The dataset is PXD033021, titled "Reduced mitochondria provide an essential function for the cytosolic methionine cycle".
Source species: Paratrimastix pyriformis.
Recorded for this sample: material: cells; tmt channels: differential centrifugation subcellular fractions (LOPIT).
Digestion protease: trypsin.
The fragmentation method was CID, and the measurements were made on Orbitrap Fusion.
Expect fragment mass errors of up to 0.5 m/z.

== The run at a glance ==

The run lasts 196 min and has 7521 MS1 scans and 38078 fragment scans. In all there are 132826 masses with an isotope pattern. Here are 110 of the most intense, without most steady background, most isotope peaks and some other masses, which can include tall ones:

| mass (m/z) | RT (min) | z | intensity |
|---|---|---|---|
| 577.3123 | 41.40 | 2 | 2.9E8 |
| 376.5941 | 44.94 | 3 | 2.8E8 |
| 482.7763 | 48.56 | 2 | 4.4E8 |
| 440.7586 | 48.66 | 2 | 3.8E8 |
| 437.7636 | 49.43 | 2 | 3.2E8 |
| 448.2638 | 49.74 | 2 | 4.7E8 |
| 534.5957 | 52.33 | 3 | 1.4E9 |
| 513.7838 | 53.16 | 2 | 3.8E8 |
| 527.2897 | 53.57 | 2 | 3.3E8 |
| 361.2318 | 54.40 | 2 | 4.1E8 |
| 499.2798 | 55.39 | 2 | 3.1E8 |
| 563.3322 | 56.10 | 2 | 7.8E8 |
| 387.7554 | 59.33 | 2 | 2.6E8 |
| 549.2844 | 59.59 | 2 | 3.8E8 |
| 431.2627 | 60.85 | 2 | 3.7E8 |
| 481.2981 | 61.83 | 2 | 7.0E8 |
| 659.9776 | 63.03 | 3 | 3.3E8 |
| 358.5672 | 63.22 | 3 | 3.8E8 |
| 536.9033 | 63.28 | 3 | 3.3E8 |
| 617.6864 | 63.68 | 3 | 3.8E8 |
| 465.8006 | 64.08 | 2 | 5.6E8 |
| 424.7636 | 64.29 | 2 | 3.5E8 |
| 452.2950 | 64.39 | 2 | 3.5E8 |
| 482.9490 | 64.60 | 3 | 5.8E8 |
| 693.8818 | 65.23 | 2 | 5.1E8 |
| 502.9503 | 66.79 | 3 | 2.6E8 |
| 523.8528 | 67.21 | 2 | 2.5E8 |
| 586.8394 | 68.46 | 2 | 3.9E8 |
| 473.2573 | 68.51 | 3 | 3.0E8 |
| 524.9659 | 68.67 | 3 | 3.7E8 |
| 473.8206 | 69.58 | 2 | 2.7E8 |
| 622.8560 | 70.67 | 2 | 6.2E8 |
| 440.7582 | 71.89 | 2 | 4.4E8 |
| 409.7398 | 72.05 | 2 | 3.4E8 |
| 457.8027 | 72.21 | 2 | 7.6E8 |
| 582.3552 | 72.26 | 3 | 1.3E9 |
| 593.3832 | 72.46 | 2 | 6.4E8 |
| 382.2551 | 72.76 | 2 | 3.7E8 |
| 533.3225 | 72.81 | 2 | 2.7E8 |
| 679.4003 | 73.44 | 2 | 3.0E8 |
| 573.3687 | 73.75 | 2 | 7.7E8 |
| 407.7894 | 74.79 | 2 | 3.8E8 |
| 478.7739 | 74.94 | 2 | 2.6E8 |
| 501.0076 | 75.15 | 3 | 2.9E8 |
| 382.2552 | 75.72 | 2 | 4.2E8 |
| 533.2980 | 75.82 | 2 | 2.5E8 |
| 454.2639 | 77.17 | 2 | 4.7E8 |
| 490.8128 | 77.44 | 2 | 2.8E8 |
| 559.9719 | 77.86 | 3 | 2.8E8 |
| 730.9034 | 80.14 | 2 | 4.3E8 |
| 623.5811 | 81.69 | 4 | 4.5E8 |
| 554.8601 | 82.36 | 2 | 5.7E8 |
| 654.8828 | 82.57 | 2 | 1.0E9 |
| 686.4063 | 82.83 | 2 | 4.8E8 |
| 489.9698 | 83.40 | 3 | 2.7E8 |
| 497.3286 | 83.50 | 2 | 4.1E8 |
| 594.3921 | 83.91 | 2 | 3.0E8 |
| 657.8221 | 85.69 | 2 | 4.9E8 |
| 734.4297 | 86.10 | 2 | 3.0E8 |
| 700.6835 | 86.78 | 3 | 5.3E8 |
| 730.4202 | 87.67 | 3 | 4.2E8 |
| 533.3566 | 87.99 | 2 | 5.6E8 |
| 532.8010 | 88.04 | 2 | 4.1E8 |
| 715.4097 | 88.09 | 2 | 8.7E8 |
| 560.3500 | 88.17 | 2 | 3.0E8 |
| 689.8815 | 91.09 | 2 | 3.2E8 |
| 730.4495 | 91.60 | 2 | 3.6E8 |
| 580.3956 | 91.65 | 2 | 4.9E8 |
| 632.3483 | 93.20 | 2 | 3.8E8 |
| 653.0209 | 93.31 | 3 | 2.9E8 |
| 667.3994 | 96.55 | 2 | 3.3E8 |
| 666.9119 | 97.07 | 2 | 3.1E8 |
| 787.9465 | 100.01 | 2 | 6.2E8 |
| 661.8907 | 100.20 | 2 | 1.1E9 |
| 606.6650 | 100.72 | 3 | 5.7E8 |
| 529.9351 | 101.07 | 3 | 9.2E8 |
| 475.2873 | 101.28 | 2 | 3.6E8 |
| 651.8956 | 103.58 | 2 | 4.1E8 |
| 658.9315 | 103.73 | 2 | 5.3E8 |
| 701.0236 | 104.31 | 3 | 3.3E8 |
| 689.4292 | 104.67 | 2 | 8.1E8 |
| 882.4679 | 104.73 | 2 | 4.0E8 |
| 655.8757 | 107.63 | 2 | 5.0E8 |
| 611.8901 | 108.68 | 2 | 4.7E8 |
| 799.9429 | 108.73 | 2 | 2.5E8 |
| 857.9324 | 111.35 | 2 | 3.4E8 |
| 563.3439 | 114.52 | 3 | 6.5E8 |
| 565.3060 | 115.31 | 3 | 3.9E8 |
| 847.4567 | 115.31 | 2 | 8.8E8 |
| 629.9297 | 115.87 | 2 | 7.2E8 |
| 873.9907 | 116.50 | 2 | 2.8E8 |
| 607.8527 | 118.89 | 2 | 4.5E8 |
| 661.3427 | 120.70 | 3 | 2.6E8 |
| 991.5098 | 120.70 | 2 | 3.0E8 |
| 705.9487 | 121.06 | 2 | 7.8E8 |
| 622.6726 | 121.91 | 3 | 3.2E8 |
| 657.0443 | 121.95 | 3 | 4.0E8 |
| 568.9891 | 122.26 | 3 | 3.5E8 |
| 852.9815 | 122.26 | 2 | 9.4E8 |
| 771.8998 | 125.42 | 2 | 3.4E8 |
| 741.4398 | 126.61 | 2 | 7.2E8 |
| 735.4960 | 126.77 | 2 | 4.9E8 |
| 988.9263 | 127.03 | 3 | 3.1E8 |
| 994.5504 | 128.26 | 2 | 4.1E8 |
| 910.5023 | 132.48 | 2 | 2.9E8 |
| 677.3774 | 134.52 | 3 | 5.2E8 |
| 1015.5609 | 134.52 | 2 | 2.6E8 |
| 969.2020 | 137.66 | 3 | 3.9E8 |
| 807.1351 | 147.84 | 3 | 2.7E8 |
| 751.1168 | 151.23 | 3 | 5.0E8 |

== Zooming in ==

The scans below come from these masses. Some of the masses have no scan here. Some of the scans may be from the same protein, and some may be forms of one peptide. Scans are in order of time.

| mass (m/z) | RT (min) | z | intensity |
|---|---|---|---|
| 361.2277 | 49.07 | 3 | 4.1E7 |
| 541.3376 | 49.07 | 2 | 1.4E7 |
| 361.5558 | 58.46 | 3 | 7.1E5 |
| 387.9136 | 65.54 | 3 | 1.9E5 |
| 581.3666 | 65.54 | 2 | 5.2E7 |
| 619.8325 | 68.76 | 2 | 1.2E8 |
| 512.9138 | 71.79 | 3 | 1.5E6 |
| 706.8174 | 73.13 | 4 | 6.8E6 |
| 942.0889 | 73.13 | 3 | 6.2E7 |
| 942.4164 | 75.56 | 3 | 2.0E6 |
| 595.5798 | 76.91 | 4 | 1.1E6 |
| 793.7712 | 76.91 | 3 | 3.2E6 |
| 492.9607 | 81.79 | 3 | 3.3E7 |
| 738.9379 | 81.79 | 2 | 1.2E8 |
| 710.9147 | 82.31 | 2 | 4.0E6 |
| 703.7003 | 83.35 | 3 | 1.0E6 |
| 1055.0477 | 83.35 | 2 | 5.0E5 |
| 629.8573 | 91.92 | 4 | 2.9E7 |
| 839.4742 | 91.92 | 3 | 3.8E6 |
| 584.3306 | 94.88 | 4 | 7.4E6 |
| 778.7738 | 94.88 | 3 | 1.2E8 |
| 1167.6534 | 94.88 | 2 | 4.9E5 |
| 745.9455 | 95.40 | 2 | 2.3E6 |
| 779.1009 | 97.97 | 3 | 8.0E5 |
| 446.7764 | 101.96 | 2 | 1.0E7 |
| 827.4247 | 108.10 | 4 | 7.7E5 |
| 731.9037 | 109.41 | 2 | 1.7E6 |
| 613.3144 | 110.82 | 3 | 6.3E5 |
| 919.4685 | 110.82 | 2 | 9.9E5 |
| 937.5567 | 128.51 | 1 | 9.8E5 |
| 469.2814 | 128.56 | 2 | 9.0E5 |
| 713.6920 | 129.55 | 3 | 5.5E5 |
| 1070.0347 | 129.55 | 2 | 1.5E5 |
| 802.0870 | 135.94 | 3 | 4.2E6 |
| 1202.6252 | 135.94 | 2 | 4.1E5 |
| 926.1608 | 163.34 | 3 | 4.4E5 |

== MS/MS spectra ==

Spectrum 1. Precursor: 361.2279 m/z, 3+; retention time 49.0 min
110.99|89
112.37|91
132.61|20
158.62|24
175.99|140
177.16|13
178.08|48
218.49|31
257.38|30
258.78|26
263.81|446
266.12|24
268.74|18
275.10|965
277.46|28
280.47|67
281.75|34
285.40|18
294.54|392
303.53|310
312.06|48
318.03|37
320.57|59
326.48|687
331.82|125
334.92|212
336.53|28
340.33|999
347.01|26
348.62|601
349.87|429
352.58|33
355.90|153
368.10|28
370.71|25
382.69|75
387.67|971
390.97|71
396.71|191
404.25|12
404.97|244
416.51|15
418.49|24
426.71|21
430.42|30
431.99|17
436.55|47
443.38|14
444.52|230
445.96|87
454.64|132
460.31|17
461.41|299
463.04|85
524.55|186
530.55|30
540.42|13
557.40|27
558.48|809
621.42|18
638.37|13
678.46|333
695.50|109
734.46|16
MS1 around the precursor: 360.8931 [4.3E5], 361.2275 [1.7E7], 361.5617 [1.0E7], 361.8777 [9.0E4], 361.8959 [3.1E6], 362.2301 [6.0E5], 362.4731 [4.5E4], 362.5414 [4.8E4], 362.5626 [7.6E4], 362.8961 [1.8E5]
Annotation:
524.55 y4
444.52 b2
558.48 b3
695.50 b4
348.62 b4 2+
404.97 b5 2+
454.64 b6 2+
257.38 y2-NH3
303.53 a1
530.55 a3
Putative peptide: (+229.16)-TLNHLVR, 90%
Source protein: Luminal-binding protein 4 (PAPYR_3039, A0ABQ8UTB7)

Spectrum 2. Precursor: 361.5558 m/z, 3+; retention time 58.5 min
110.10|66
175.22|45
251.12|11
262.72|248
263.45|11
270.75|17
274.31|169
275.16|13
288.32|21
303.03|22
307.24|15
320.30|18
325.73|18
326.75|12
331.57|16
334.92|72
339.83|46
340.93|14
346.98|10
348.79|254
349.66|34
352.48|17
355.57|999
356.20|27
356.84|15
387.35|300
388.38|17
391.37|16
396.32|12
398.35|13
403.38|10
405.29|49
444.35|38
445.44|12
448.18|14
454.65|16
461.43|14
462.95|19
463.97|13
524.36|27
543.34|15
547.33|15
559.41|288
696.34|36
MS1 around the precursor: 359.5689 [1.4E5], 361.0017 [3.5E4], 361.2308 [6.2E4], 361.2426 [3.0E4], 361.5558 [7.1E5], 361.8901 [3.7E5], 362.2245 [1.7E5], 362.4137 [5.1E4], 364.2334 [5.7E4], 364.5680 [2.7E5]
Against scan 1, the neutral mass is about 0.98 Da heavier. The peaks in common include scan 1's b2, b4 2+, b5 2+ and y4.
Annotation:
175.22 y1
274.31 y2
387.35 y3
524.36 y4
262.72 y4 2+
444.35 b2
559.41 b3
696.34 b4
348.79 b4 2+
405.29 b5 2+
339.83 b4-H2O 2+
355.57 precursor-H2O 3+
110.10 imm. H
388.38 y3 isotope
445.44 b2 isotope
Putative peptide: (+229.16)-TLN(+0.98)HLVR, 99%
Source protein: Luminal-binding protein 4 (PAPYR_3039, A0ABQ8UTB7)

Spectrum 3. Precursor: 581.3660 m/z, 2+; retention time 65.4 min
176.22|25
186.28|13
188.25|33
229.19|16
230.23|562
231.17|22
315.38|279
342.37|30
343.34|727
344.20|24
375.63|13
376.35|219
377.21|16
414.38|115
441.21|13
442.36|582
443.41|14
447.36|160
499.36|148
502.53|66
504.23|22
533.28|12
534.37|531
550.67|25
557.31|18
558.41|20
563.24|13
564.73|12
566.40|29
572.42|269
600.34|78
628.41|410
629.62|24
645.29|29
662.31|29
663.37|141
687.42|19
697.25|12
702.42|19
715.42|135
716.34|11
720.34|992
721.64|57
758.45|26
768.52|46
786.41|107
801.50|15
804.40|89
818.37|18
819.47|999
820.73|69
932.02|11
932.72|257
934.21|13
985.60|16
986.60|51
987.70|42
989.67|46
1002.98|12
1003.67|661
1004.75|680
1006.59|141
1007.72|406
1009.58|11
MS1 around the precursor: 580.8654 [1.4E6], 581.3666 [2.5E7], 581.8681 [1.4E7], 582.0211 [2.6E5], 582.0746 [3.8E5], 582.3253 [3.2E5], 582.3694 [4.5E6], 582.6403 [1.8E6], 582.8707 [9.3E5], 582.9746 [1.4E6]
Annotation:
376.35 y1
447.36 y2
534.37 y3
663.37 y4
720.34 y5
819.47 y6
343.34 b1
442.36 b2
499.36 b3
628.41 b4
715.42 b5
786.41 b6
768.52 b6-H2O
315.38 a1
414.38 a2
600.34 a4
758.45 a6
572.42 precursor-H2O 2+
377.21 y1 isotope
443.41 b2 isotope
716.34 b5 isotope
Putative peptide: (+229.16)-LVGESAK(+229.16), 99%
Source protein: Luminal-binding protein 4 (PAPYR_3039, A0ABQ8UTB7)

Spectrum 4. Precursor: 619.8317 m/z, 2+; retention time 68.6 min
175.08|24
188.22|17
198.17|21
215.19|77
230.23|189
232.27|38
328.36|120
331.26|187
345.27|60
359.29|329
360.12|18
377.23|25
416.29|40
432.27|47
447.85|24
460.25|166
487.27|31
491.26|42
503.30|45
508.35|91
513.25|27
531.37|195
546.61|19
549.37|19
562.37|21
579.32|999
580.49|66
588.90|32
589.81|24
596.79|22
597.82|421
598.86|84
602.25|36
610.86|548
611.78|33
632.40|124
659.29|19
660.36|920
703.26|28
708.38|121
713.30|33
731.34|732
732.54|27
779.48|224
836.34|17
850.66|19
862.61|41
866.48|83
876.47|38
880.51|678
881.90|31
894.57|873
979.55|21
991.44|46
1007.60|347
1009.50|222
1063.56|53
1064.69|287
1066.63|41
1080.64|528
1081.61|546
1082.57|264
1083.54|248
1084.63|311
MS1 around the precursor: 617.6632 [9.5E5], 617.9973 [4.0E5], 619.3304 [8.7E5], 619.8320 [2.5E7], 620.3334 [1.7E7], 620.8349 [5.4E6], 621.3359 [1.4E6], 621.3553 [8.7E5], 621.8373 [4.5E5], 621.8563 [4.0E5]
Annotation:
175.08 y1
232.27 y2
345.27 y3
508.35 y4
579.32 y5
708.38 y6
779.48 y7
880.51 y8
359.29 b1
460.25 b2
531.37 b3
660.36 b4
731.34 b5
894.57 b6
1007.60 b7
1064.69 b8
215.19 y2-NH3
491.26 y4-NH3
562.37 y5-NH3
862.61 y8-H2O
513.25 b3-H2O
876.47 b6-H2O
331.26 a1
503.30 a3
632.40 a4
866.48 a6
979.55 a7
610.86 precursor-H2O 2+
360.12 b1 isotope
580.49 y5 isotope
Putative peptide: (+229.16)-ETAEAYLGR, 99%
Source protein: Luminal-binding protein 4 (PAPYR_3039, A0ABQ8UTB7)

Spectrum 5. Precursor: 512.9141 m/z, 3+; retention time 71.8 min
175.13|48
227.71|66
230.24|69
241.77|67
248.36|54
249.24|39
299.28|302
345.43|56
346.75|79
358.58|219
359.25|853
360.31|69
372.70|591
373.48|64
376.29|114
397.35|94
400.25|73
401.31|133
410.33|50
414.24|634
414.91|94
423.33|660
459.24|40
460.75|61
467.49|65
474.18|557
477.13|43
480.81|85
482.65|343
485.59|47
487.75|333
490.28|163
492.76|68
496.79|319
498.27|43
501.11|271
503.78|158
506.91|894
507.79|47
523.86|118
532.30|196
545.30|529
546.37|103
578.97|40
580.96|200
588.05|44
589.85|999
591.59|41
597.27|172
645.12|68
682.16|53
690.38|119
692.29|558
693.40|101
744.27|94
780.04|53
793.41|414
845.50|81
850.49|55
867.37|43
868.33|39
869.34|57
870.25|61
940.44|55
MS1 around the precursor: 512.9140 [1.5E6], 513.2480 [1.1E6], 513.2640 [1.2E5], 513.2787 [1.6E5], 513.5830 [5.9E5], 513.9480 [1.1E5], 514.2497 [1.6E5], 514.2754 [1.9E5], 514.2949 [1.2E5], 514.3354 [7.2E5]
Annotation:
175.13 y1
359.25 y3
474.18 y4
545.30 y5
692.29 y6
346.75 y6 2+
793.41 y7
397.35 y7 2+
940.44 y8
241.77 b2 2+
597.27 b3
299.28 b3 2+
744.27 b4
372.70 b4 2+
845.50 b5
423.33 b5 2+
496.79 b6 2+
532.30 b7 2+
589.85 b8 2+
414.24 b5-H2O 2+
487.75 b6-H2O 2+
580.96 b8-H2O 2+
506.91 precursor-H2O 3+
360.31 y3 isotope
546.37 y5 isotope
693.40 y6 isotope
Putative peptide: (+229.16)-DHDFTFADPSR, 99%
Source protein: ADPribosylglycohydrolase superfamily protein (PAPYR_3666, A0ABQ8UP89)

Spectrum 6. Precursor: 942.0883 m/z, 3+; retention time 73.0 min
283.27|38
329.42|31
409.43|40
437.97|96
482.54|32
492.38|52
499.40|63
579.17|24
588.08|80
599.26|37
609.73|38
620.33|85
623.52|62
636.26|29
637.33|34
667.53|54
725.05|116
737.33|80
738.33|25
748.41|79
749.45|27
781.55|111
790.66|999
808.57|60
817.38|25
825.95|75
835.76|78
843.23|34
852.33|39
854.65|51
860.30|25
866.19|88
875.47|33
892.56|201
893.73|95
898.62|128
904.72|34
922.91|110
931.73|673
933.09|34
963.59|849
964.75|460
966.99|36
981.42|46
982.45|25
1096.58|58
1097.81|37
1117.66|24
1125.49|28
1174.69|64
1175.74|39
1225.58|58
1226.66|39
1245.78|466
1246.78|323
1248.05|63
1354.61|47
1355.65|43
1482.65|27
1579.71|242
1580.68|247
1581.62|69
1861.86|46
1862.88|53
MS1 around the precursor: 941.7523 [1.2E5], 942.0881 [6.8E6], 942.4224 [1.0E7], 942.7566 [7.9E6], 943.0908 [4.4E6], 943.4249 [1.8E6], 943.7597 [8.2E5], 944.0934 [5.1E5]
Annotation:
499.40 y4
636.26 y5
737.33 y6
852.33 y7
981.42 y8
1096.58 y9
1225.58 y10
1354.61 y11
1482.65 y13
1579.71 y14
790.66 y14 2+
825.95 y15 2+
854.65 y16 2+
1861.86 y18
931.73 y18 2+
966.99 y19 2+
329.42 b1
492.38 b2
620.33 b3
748.41 b4
892.56 b6
963.59 b7
1117.66 b9
1174.69 b10
1245.78 b11
898.62 b24 3+
781.55 y14-H2O 2+
875.47 b6-NH3
437.97 b6-H2O 2+
738.33 y6 isotope
749.45 b4 isotope
893.73 b6 isotope
964.75 b7 isotope
982.45 y8 isotope
1175.74 b10 isotope
1226.66 y10 isotope
1246.78 b11 isotope
1355.65 y11 isotope
1580.68 y14 isotope
1862.88 y18 isotope
Putative peptide: (+229.16)-VYQQSGAPGGAPGAEEDEDTHHDDL, 99%
Source protein: Luminal-binding protein 4 (PAPYR_3039, A0ABQ8UTB7)

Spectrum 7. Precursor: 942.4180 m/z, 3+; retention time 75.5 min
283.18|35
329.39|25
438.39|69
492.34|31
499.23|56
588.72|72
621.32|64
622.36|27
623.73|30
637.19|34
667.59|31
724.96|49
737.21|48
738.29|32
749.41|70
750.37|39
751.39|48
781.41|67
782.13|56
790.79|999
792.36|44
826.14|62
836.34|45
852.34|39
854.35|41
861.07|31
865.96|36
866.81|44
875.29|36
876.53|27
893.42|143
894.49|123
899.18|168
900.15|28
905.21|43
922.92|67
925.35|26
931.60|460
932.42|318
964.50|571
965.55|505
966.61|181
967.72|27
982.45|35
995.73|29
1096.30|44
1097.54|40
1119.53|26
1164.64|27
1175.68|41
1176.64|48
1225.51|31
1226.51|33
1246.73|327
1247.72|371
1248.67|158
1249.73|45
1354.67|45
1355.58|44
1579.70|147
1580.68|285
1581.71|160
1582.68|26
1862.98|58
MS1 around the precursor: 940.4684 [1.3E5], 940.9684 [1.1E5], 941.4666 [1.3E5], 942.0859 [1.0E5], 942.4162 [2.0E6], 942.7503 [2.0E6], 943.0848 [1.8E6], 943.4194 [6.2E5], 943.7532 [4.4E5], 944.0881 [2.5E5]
Against scan 6, this peptide measures about 0.99 Da heavier. Shared peaks include scan 6's y6, y7, y9, y10, y14, y14 2+, y16 2+ and y18 2+.
Annotation:
499.23 y4
737.21 y6
852.34 y7
1096.30 y9
1225.51 y10
1579.70 y14
790.79 y14 2+
854.35 y16 2+
931.60 y18 2+
329.39 b1
492.34 b2
621.32 b3
749.41 b4
836.34 b5
893.42 b6
964.50 b7
1175.68 b10
1246.73 b11
899.18 b24 3+
781.41 y14-H2O 2+
622.36 b3 isotope
750.37 b4 isotope
Putative peptide: (+229.16)-VYQ(+0.98)QSGAPGGAPGAEEDEDTHHDDL, 90%; or (+229.16)-VYQQ(+0.98)SGAPGGAPGAEEDEDTHHDDL, 10%
Source protein: Luminal-binding protein 4 (PAPYR_3039, A0ABQ8UTB7)

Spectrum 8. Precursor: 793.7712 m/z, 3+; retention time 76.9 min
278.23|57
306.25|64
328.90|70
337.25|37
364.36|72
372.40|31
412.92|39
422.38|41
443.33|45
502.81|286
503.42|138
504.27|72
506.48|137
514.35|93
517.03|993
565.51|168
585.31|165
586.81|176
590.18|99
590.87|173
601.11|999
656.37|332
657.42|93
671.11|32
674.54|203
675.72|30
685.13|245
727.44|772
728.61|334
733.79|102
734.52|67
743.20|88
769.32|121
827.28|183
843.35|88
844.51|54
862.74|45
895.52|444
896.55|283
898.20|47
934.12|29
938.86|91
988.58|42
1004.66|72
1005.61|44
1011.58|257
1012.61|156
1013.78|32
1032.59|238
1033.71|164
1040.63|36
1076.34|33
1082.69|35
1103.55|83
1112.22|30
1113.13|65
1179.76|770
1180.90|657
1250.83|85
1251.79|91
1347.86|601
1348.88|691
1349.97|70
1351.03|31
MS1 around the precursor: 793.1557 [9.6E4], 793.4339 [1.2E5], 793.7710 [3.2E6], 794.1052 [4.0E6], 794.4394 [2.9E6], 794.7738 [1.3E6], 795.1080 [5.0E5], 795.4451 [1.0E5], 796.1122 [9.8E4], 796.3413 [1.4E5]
Annotation:
843.35 y7
422.38 y7 2+
1011.58 y9
506.48 y9 2+
1082.69 y10
1179.76 y11
590.18 y11 2+
1250.83 y12
1347.86 y13
674.54 y13 2+
743.20 y14 2+
827.28 y16 2+
862.74 y17 2+
898.20 y18 2+
372.40 b2
443.33 b3
514.35 b4
585.31 b5
656.37 b6
727.44 b7
895.52 b9
1032.59 b10
517.03 b10 2+
565.51 b11 2+
601.11 b12 2+
685.13 b14 2+
938.86 b19 2+
1103.55 b22 2+
733.79 b15 2+ or y14-H2O 2+
769.32 b16 2+ or y15-H2O 2+
657.42 b6 isotope
728.61 b7 isotope
844.51 y7 isotope
896.55 b9 isotope
1012.61 y9 isotope
1033.71 b10 isotope
1180.90 y11 isotope
Putative peptide: (+229.16)-AAAAAAAPAHPAPAPAPIEVTER, 99%
Source protein: ADPribosylglycohydrolase superfamily protein (PAPYR_3666, A0ABQ8UP89)

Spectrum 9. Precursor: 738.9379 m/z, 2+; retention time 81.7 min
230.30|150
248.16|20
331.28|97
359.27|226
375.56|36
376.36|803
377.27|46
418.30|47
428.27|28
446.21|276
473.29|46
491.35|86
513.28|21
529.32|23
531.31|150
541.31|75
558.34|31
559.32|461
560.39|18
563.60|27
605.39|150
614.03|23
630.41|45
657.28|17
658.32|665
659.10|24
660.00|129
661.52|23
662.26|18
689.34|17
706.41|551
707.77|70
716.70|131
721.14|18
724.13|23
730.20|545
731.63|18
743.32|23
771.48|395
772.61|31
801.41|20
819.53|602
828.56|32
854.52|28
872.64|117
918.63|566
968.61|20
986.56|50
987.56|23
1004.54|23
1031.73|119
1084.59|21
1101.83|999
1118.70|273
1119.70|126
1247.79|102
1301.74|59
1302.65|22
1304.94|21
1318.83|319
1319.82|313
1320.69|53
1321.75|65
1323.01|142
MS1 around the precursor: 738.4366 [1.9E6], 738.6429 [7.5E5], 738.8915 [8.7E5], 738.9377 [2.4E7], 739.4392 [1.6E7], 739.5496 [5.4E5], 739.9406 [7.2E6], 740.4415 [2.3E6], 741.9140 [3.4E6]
Annotation:
376.36 y1
491.35 y2
605.39 y3
706.41 y4
819.53 y5
918.63 y6
1031.73 y7
1118.70 y8
359.27 b1
446.21 b2
559.32 b3
658.32 b4
771.48 b5
872.64 b6
986.56 b7
1101.83 b8
473.29 y2-H2O
428.27 b2-H2O
541.31 b3-H2O
854.52 b6-H2O
968.61 b7-H2O
1084.59 b8-NH3
331.28 a1
418.30 a2
531.31 a3
630.41 a4
730.20 precursor-H2O 2+
377.27 y1 isotope
560.39 b3 isotope
772.61 b5 isotope
987.56 b7 isotope
1119.70 y8 isotope
Putative peptide: (+229.16)-ESIVITNDK(+229.16), 99%
Source protein: Luminal-binding protein 4 (PAPYR_3039, A0ABQ8UTB7)

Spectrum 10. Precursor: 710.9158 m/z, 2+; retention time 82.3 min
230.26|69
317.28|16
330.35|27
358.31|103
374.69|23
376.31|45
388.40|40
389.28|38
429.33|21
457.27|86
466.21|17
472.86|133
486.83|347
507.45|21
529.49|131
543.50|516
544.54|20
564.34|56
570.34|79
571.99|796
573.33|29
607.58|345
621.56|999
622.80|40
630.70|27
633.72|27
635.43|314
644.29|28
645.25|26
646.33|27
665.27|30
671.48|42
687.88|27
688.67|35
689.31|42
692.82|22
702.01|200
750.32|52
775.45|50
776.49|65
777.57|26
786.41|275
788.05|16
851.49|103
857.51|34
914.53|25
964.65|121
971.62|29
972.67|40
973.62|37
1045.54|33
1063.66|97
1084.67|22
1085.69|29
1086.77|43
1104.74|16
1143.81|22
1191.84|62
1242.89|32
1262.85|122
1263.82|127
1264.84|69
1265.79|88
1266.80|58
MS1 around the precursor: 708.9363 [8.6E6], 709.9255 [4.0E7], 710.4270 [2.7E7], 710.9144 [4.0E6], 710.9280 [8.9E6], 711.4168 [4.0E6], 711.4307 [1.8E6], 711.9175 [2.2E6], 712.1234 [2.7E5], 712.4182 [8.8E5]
Annotation:
376.31 y1
507.45 y2
564.34 y3
635.43 y4
851.49 y6
964.65 y7
1063.66 y8
358.31 b1
457.27 b2
570.34 b3
671.48 b4
786.41 b5
857.51 b6
914.53 b7
1045.54 b8
330.35 a1
429.33 a2
702.01 precursor-H2O 2+
Putative peptide: (+229.16)-QVLTDAGMK(+229.16), 99%
Source protein: Luminal-binding protein 4 (PAPYR_3039, A0ABQ8UTB7)

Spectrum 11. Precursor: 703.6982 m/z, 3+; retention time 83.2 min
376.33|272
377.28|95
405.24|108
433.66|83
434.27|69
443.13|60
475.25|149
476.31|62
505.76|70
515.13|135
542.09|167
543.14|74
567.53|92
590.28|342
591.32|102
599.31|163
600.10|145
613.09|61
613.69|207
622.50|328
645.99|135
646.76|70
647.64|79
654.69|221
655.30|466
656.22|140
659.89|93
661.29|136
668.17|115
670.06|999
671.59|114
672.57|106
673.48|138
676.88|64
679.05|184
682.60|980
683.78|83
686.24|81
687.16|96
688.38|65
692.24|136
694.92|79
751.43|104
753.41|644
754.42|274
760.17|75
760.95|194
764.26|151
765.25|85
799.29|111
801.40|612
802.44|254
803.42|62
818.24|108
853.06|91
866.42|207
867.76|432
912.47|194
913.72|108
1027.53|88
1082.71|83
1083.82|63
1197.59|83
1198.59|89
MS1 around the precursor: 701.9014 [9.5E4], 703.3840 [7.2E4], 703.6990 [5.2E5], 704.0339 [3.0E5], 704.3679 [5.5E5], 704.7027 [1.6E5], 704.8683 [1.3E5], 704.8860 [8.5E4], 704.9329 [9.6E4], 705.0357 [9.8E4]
Annotation:
376.33 y1
475.25 y2
590.28 y3
753.41 y4
866.42 y5
433.66 y5 2+
1082.71 y7
542.09 y7 2+
655.30 y9 2+
687.16 b5
801.40 b6
1027.53 b8
622.50 b10 2+
679.05 b11 2+
760.17 b12 2+
867.76 b14 2+
751.43 b12-H2O 2+
377.28 y1 isotope
476.31 y2 isotope
591.32 y3 isotope
754.42 y4 isotope
802.44 b6 isotope
1083.82 y7 isotope
Putative peptide: (+229.16)-NQAGSNPEN(+0.98)TIYDVK(+229.16), 85%
Source protein: Luminal-binding protein 4 (PAPYR_3039, A0ABQ8UTB7)

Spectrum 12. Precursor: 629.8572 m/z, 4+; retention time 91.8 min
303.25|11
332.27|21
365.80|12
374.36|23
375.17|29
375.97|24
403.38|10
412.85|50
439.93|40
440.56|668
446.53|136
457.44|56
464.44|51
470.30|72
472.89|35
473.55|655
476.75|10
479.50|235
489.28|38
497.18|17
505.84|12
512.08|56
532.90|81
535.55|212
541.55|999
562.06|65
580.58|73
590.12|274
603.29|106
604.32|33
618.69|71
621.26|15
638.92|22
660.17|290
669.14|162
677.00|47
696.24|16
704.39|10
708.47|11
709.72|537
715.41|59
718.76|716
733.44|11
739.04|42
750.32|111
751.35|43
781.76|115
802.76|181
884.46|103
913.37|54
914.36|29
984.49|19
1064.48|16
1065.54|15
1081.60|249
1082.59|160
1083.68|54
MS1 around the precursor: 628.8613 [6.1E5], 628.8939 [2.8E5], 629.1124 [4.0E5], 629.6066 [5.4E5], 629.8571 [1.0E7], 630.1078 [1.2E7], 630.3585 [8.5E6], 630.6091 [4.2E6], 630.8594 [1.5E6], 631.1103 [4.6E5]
Annotation:
374.36 y3
489.28 y4
603.29 y5
750.32 y6
913.37 y7
457.44 y7 2+
1081.60 y9
541.55 y9 2+
669.14 b8 2+
718.76 b9 2+
479.50 b9 3+
802.76 b11 2+
535.55 b11 3+
884.46 b12 2+
781.76 b17 3+
660.17 b8-H2O 2+
604.32 y5 isotope
751.35 y6 isotope
914.36 y7 isotope
1082.59 y9 isotope
Putative peptide: (+229.16)-K(+229.16)VEHAVITVPAYFNDAQR, 99%
Source protein: Luminal-binding protein 4 (PAPYR_3039, A0ABQ8UTB7)

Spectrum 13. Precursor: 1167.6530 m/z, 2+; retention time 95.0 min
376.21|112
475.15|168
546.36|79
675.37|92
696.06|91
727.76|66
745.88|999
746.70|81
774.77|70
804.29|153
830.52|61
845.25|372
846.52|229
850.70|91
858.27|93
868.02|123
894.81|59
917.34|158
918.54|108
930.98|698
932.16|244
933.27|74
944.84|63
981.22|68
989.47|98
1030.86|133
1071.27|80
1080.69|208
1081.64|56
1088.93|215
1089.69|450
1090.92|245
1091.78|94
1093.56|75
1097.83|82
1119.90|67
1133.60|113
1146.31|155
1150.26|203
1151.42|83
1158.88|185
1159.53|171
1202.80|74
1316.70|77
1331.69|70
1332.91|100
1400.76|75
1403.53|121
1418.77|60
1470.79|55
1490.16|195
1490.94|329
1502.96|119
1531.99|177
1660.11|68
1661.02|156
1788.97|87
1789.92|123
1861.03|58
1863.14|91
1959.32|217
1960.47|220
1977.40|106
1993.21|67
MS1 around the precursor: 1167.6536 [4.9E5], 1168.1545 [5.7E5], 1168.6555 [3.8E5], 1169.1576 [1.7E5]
Annotation:
376.21 y1
475.15 y2
546.36 y3
675.37 y4
804.29 y5
917.34 y6
745.88 y9 2+
845.25 b5
1316.70 b7
830.52 b10 2+
1788.97 b11
894.81 b11 2+
930.98 b12 2+
1400.76 b8-NH3
Putative peptide: (+229.16)-LEEEDK(+229.16)NTIEEAVK(+229.16), 99%
Source protein: Luminal-binding protein 4 (PAPYR_3039, A0ABQ8UTB7)

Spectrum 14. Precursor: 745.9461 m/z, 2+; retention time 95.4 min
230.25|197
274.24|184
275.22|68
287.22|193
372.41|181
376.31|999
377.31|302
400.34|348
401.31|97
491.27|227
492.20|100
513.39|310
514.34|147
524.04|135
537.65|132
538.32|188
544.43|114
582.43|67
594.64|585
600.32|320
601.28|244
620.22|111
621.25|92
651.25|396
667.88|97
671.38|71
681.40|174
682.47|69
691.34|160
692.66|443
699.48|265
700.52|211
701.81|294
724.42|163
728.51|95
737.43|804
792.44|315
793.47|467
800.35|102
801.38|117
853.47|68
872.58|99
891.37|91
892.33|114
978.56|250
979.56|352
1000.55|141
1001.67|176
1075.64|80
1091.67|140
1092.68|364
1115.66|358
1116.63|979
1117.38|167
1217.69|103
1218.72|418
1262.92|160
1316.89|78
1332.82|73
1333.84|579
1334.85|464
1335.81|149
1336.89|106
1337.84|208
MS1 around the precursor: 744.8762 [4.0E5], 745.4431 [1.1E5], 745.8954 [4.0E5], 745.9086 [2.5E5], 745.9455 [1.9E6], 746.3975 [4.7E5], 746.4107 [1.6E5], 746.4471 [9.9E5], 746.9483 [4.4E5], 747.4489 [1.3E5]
Annotation:
376.31 y1
491.27 y2
620.22 y3
691.34 y4
792.44 y5
978.56 y7
1091.67 y8
287.22 b1
400.34 b2
513.39 b3
600.32 b4
699.48 b5
1000.55 b8
1115.66 b9
582.43 b4-H2O
681.40 b5-H2O
853.47 b7-H2O
372.41 a2
671.38 a5
737.43 precursor-H2O 2+
377.31 y1 isotope
401.31 b2 isotope
492.20 y2 isotope
Putative peptide: (+229.16)-GILSVTAEDK(+229.16), 99%
Source protein: Luminal-binding protein 4 (PAPYR_3039, A0ABQ8UTB7)

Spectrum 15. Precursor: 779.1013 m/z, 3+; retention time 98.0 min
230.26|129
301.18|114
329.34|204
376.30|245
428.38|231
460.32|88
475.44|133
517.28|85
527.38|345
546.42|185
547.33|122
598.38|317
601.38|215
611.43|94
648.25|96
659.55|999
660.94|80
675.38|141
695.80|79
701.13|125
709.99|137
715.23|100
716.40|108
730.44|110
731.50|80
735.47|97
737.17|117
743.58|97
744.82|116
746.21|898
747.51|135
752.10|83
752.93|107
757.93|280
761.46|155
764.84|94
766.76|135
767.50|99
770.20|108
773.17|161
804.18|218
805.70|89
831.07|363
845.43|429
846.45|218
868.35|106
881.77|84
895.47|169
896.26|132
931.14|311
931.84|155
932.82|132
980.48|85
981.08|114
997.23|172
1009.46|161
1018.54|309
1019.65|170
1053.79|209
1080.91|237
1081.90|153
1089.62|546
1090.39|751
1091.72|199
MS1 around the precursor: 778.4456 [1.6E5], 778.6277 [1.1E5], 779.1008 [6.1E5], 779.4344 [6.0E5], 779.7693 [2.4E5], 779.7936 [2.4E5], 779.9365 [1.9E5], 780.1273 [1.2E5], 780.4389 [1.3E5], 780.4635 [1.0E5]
Compared with scan 13, the neutral mass is about 0.99 Da heavier. The peaks in common include scan 13's b5, b12 2+, y1, y2, y3, y4 and y9 2+.
Annotation:
376.30 y1
475.44 y2
546.42 y3
675.38 y4
1018.54 y7
746.21 y9 2+
997.23 y13 2+
601.38 b3
730.44 b4
845.43 b5
659.55 b7 2+
709.99 b8 2+
766.76 b9 2+
831.07 b10 2+
895.47 b11 2+
931.14 b12 2+
980.48 b13 2+
773.17 precursor-H2O 3+
846.45 b5 isotope
1019.65 y7 isotope
Putative peptide: (+229.16)-LEEEDK(+229.16)N(+0.98)TIEEAVK(+229.16), 99%
Source protein: Luminal-binding protein 4 (PAPYR_3039, A0ABQ8UTB7)

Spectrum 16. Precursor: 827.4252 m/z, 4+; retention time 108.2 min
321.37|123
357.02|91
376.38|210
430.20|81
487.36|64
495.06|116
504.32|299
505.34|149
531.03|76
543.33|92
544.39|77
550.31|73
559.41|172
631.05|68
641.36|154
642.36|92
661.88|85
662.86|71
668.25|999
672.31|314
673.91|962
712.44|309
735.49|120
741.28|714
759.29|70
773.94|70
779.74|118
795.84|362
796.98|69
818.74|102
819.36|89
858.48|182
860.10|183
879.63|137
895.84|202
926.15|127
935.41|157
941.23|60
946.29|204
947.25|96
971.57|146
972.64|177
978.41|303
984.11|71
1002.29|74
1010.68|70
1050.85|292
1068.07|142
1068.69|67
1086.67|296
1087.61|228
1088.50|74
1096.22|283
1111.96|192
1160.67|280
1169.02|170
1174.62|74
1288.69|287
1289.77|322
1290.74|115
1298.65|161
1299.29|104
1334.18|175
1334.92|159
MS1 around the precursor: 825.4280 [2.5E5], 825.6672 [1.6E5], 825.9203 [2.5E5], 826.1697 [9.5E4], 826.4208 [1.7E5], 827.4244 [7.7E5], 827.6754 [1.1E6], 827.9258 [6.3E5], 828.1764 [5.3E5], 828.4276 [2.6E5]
Annotation:
376.38 y1
504.32 y2
641.36 y3
321.37 y3 2+
712.44 y4
357.02 y4 2+
495.06 y6 2+
559.41 y7 2+
795.84 y9 2+
895.84 y11 2+
946.29 y12 2+
631.05 y12 3+
673.91 y13 3+
741.28 y15 3+
1169.02 y16 2+
779.74 y16 3+
430.20 b2
543.33 b3
672.31 b4
858.48 b5
971.57 b6
1288.69 b9
759.29 b11 2+
935.41 b20 3+
487.36 y2-NH3
1068.69 b7-H2O
1086.67 b7 or b15-H2O 2+
Putative peptide: (+229.16)-EAIEWLDSN(+0.98)QTAEK(+229.16)DEFEAHQK(+229.16), 50%; or (+229.16)-EAIEWLDSNQ(+0.98)TAEK(+229.16)DEFEAHQK(+229.16), 25%
Source protein: Luminal-binding protein 4 (PAPYR_3039, A0ABQ8UTB7), if the peptide is right

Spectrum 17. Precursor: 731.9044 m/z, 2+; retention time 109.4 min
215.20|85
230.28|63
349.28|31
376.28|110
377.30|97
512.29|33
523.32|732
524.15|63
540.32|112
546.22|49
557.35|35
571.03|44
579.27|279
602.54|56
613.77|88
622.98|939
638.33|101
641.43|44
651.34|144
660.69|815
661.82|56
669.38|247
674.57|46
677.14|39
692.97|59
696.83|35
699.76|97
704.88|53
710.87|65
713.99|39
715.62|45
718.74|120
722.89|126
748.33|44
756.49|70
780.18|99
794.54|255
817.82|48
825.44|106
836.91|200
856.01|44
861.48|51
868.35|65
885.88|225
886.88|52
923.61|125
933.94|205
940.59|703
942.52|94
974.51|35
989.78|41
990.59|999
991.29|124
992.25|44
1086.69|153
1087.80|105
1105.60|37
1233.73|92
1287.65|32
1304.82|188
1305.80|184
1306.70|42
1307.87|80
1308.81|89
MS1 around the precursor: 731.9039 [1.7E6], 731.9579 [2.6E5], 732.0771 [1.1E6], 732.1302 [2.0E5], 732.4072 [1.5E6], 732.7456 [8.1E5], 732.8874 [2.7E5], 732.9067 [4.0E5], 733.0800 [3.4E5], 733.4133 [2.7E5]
Annotation:
376.28 y1
523.32 y2
638.33 y3
794.54 y5
923.61 y6
1086.69 y7
540.32 b2
669.38 b3
825.44 b5
940.59 b6
651.34 b3-H2O
349.28 a1
512.29 a2
641.43 a3
722.89 precursor-H2O 2+
524.15 y2 isotope
1087.80 y7 isotope
Putative peptide: (+229.16)-FYEGVDFK(+229.16), 99%
Source protein: Luminal-binding protein 4 (PAPYR_3039, A0ABQ8UTB7)

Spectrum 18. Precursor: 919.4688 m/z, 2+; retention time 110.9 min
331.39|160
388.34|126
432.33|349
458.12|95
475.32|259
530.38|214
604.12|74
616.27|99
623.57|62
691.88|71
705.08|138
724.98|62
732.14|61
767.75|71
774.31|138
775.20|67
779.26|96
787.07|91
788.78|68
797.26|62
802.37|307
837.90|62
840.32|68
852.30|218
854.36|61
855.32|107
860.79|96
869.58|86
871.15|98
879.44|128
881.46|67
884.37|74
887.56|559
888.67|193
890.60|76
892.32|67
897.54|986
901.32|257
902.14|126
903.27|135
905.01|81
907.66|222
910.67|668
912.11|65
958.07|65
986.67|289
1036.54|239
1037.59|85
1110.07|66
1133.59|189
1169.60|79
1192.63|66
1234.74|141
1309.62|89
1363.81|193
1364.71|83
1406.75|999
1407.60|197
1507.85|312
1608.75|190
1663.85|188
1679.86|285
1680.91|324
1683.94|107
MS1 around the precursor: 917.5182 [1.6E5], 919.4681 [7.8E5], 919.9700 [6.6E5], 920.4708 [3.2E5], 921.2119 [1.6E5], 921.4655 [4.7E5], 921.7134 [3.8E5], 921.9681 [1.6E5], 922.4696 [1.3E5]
Annotation:
475.32 y4
1036.54 y9
1309.62 y11
1406.75 y12
1507.85 y13
331.39 b1
432.33 b2
616.27 b4
802.37 b5
986.67 b7
1133.59 b8
1234.74 b9
1363.81 b10
1663.85 b13
897.54 b6-H2O
887.56 a6
910.67 precursor-H2O 2+
1037.59 y9 isotope
1364.71 b10 isotope
1407.60 y12 isotope
Putative peptide: (+229.16)-TTPSWIAFTENGER, 99%
Source protein: Luminal-binding protein 4 (PAPYR_3039, A0ABQ8UTB7)

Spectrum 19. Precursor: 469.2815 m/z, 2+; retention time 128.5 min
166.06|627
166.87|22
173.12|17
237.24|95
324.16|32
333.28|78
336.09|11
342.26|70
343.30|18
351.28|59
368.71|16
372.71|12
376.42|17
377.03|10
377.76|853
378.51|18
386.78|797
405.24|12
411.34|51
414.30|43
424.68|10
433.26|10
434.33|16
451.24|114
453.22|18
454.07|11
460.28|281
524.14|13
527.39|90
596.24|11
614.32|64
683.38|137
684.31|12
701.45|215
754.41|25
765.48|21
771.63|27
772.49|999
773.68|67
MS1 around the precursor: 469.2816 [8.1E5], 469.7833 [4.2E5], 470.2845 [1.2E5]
Annotation:
166.06 y1
237.24 y2
324.16 y3
411.34 y4
414.30 b2
527.39 b3
614.32 b4
701.45 b5
772.49 b6
683.38 b5-H2O
754.41 b6-H2O
460.28 precursor-H2O 2+
684.31 b5-H2O isotope
773.68 b6 isotope
Putative peptide: (+229.16)-IALSSAF, 99%
Source protein: Luminal-binding protein 4 (PAPYR_3039, A0ABQ8UTB7)

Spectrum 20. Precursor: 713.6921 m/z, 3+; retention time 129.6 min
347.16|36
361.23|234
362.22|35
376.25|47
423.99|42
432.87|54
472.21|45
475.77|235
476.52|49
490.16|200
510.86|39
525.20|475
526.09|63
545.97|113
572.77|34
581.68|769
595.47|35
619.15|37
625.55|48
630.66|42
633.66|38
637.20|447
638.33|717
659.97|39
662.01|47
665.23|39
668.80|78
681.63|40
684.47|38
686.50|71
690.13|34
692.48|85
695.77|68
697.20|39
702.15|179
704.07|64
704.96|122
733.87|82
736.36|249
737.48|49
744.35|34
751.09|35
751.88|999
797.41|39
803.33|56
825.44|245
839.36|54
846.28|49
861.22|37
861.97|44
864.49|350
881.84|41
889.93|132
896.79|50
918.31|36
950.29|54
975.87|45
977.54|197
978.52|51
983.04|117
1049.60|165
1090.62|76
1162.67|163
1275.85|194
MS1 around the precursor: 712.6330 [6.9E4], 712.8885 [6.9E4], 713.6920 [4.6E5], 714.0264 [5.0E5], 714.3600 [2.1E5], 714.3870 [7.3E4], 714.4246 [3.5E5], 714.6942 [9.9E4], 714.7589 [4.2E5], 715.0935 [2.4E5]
Annotation:
361.23 y3
490.16 y4
637.20 y5
736.36 y6
864.49 y7
977.54 y8
1090.62 y9
545.97 y9 2+
595.47 y10 2+
668.80 y11 2+
733.87 y12 2+
797.41 y13 2+
803.33 b5
475.77 b6 2+
1049.60 b7
525.20 b7 2+
1162.67 b8
581.68 b8 2+
1275.85 b9
638.33 b9 2+
702.15 b10 2+
751.88 b11 2+
825.44 b12 2+
889.93 b13 2+
983.04 b15 2+
472.21 y4-H2O
362.22 y3 isotope
737.48 y6 isotope
978.52 y8 isotope
Putative peptide: (+229.16)-SDNQEM(+15.99)VLIQVFEGER, 99%
Source protein: Luminal-binding protein 4 (PAPYR_3039, A0ABQ8UTB7)

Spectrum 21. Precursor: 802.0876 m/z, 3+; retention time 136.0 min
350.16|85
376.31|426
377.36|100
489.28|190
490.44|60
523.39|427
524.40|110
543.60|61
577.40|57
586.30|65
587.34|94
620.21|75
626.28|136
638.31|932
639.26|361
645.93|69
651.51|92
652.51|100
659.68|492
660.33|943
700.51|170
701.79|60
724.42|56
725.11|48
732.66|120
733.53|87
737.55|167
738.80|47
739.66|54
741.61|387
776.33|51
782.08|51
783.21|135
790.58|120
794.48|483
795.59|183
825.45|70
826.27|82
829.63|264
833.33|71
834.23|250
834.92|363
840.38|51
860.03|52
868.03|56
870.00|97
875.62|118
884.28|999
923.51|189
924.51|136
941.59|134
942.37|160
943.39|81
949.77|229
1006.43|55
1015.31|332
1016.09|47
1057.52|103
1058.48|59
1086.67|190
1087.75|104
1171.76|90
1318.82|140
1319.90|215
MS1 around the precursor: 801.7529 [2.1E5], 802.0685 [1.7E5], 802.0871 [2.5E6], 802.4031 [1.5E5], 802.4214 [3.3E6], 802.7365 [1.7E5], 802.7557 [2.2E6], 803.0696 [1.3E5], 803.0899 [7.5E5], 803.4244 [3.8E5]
Relative to scan 17, this peptide measures about 941.45 Da heavier. Recurring here: scan 17's y1, y2, y3, y5, y6 and y7.
Annotation:
376.31 y1
523.39 y2
638.31 y3
737.55 y4
794.48 y5
923.51 y6
1086.67 y7
587.34 b3
700.51 b4
829.63 b5
1057.52 b7
1171.76 b8
586.30 b8 2+
1318.82 b9
660.33 b9 2+
741.61 b10 2+
884.28 b13 2+
941.59 b14 2+
1015.31 b15 2+
577.40 b8-H2O 2+
825.45 b12-H2O 2+
377.36 y1 isotope
524.40 y2 isotope
639.26 y3 isotope
795.59 y5 isotope
924.51 y6 isotope
1058.48 b7 isotope
1087.75 y7 isotope
Putative peptide: (+229.16)-QTQIELDNFYEGVDFK(+229.16), 99%
Source protein: Luminal-binding protein 4 (PAPYR_3039, A0ABQ8UTB7)

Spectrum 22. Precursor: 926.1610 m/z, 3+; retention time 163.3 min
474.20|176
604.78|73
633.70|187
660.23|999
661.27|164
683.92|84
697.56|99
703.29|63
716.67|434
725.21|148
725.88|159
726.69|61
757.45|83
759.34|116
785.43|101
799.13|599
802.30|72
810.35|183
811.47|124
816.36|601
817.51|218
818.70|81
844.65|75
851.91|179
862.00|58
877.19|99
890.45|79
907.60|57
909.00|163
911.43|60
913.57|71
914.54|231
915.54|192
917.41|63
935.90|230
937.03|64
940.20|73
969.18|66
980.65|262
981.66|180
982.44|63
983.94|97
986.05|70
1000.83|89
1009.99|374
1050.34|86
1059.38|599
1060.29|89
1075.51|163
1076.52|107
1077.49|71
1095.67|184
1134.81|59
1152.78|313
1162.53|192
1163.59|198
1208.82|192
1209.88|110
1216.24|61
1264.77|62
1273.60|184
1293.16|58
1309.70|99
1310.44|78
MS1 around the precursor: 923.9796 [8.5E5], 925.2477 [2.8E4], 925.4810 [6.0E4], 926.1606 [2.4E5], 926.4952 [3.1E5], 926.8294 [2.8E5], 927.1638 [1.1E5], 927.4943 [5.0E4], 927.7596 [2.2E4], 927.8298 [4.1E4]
Annotation:
474.20 y4
660.23 y5
759.34 y6
816.36 y7
1075.51 y9
1162.53 y10
1309.70 y11
983.94 y18 2+
980.65 b8
1095.67 b9
683.92 b12 2+
1009.99 b18 2+
1059.38 b19 2+
1216.24 b21 2+
799.13 b14-H2O 2+
697.56 b5 or y12-NH3 2+
1208.82 b10 or y23-H2O 2+
661.27 y5 isotope
817.51 y7 isotope
981.66 b8 isotope
1076.52 y9 isotope
Putative peptide: (+229.16)-ITGPVIGIDLGTTFSC(+57.02)VGVWQNGR, 99%
Source protein: Luminal-binding protein 4 (PAPYR_3039, A0ABQ8UTB7)

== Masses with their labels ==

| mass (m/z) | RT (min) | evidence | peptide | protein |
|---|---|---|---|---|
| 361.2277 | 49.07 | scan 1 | (+229.16)-TLNHLVR | Luminal-binding protein 4 (A0ABQ8UTB7) |
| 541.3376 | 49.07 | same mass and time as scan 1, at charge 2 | (+229.16)-TLNHLVR | Luminal-binding protein 4 (A0ABQ8UTB7) |
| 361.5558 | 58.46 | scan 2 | (+229.16)-TLN(+0.98)HLVR | Luminal-binding protein 4 (A0ABQ8UTB7) |
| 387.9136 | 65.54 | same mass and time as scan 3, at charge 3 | (+229.16)-LVGESAK(+229.16) | Luminal-binding protein 4 (A0ABQ8UTB7) |
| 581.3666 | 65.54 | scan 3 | (+229.16)-LVGESAK(+229.16) | Luminal-binding protein 4 (A0ABQ8UTB7) |
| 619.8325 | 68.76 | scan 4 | (+229.16)-ETAEAYLGR | Luminal-binding protein 4 (A0ABQ8UTB7) |
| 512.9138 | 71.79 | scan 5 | (+229.16)-DHDFTFADPSR | ADPribosylglycohydrolase superfamily protein (A0ABQ8UP89) |
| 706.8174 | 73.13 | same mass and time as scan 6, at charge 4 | (+229.16)-VYQQSGAPGGAPGAEEDEDTHHDDL | Luminal-binding protein 4 (A0ABQ8UTB7) |
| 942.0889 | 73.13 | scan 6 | (+229.16)-VYQQSGAPGGAPGAEEDEDTHHDDL | Luminal-binding protein 4 (A0ABQ8UTB7) |
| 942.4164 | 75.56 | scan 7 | (+229.16)-VYQ(+0.98)QSGAPGGAPGAEEDEDTHHDDL (site uncertain) | Luminal-binding protein 4 (A0ABQ8UTB7) |
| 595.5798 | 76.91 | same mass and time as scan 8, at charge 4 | (+229.16)-AAAAAAAPAHPAPAPAPIEVTER | ADPribosylglycohydrolase superfamily protein (A0ABQ8UP89) |
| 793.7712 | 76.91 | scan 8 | (+229.16)-AAAAAAAPAHPAPAPAPIEVTER | ADPribosylglycohydrolase superfamily protein (A0ABQ8UP89) |
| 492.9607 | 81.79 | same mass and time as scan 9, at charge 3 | (+229.16)-ESIVITNDK(+229.16) | Luminal-binding protein 4 (A0ABQ8UTB7) |
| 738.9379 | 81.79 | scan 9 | (+229.16)-ESIVITNDK(+229.16) | Luminal-binding protein 4 (A0ABQ8UTB7) |
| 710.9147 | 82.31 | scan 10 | (+229.16)-QVLTDAGMK(+229.16) | Luminal-binding protein 4 (A0ABQ8UTB7) |
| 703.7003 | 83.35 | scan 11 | (+229.16)-NQAGSNPEN(+0.98)TIYDVK(+229.16) | Luminal-binding protein 4 (A0ABQ8UTB7) |
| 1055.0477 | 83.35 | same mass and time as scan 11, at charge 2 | (+229.16)-NQAGSNPEN(+0.98)TIYDVK(+229.16) | Luminal-binding protein 4 (A0ABQ8UTB7) |
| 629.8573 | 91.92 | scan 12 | (+229.16)-K(+229.16)VEHAVITVPAYFNDAQR | Luminal-binding protein 4 (A0ABQ8UTB7) |
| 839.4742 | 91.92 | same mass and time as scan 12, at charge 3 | (+229.16)-K(+229.16)VEHAVITVPAYFNDAQR | Luminal-binding protein 4 (A0ABQ8UTB7) |
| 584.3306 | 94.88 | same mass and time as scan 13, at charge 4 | (+229.16)-LEEEDK(+229.16)NTIEEAVK(+229.16) | Luminal-binding protein 4 (A0ABQ8UTB7) |
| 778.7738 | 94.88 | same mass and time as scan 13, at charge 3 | (+229.16)-LEEEDK(+229.16)NTIEEAVK(+229.16) | Luminal-binding protein 4 (A0ABQ8UTB7) |
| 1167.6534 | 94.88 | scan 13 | (+229.16)-LEEEDK(+229.16)NTIEEAVK(+229.16) | Luminal-binding protein 4 (A0ABQ8UTB7) |
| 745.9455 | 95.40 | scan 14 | (+229.16)-GILSVTAEDK(+229.16) | Luminal-binding protein 4 (A0ABQ8UTB7) |
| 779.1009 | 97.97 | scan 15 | (+229.16)-LEEEDK(+229.16)N(+0.98)TIEEAVK(+229.16) | Luminal-binding protein 4 (A0ABQ8UTB7) |
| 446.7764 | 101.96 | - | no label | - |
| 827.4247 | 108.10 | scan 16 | (+229.16)-EAIEWLDSN(+0.98)QTAEK(+229.16)DEFEAHQK(+229.16) (uncertain) | Luminal-binding protein 4 (A0ABQ8UTB7), if the peptide is right |
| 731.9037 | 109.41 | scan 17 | (+229.16)-FYEGVDFK(+229.16) | Luminal-binding protein 4 (A0ABQ8UTB7) |
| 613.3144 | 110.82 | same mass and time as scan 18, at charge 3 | (+229.16)-TTPSWIAFTENGER | Luminal-binding protein 4 (A0ABQ8UTB7) |
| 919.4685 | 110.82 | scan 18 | (+229.16)-TTPSWIAFTENGER | Luminal-binding protein 4 (A0ABQ8UTB7) |
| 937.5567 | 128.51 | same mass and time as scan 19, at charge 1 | (+229.16)-IALSSAF | Luminal-binding protein 4 (A0ABQ8UTB7) |
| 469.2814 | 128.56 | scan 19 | (+229.16)-IALSSAF | Luminal-binding protein 4 (A0ABQ8UTB7) |
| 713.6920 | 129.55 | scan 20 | (+229.16)-SDNQEM(+15.99)VLIQVFEGER | Luminal-binding protein 4 (A0ABQ8UTB7) |
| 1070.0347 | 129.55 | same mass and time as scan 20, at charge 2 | (+229.16)-SDNQEM(+15.99)VLIQVFEGER | Luminal-binding protein 4 (A0ABQ8UTB7) |
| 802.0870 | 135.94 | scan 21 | (+229.16)-QTQIELDNFYEGVDFK(+229.16) | Luminal-binding protein 4 (A0ABQ8UTB7) |
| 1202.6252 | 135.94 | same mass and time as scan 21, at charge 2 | (+229.16)-QTQIELDNFYEGVDFK(+229.16) | Luminal-binding protein 4 (A0ABQ8UTB7) |
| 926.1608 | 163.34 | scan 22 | (+229.16)-ITGPVIGIDLGTTFSC(+57.02)VGVWQNGR | Luminal-binding protein 4 (A0ABQ8UTB7) |

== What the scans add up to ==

- Scans 1, 2, 3, 4, 6, 7, 9, 10, 11, 12, 13, 14, 15, 17, 18, 19, 20, 21 and 22: 16 peptides of Luminal-binding protein 4 (PAPYR_3039, A0ABQ8UTB7). These scans cover residues 132-155, 167-202, 260-286, 368-374, 403-425, 450-458, 561-576, 613-622, 628-636, 692-705 and 740-764 of its 764 residues. Scan 16 may belong here too.
- Scans 5 and 8: 2 peptides of ADPribosylglycohydrolase superfamily protein (PAPYR_3666, A0ABQ8UP89). These scans cover residues 108-118 and 370-392 of its 405 residues.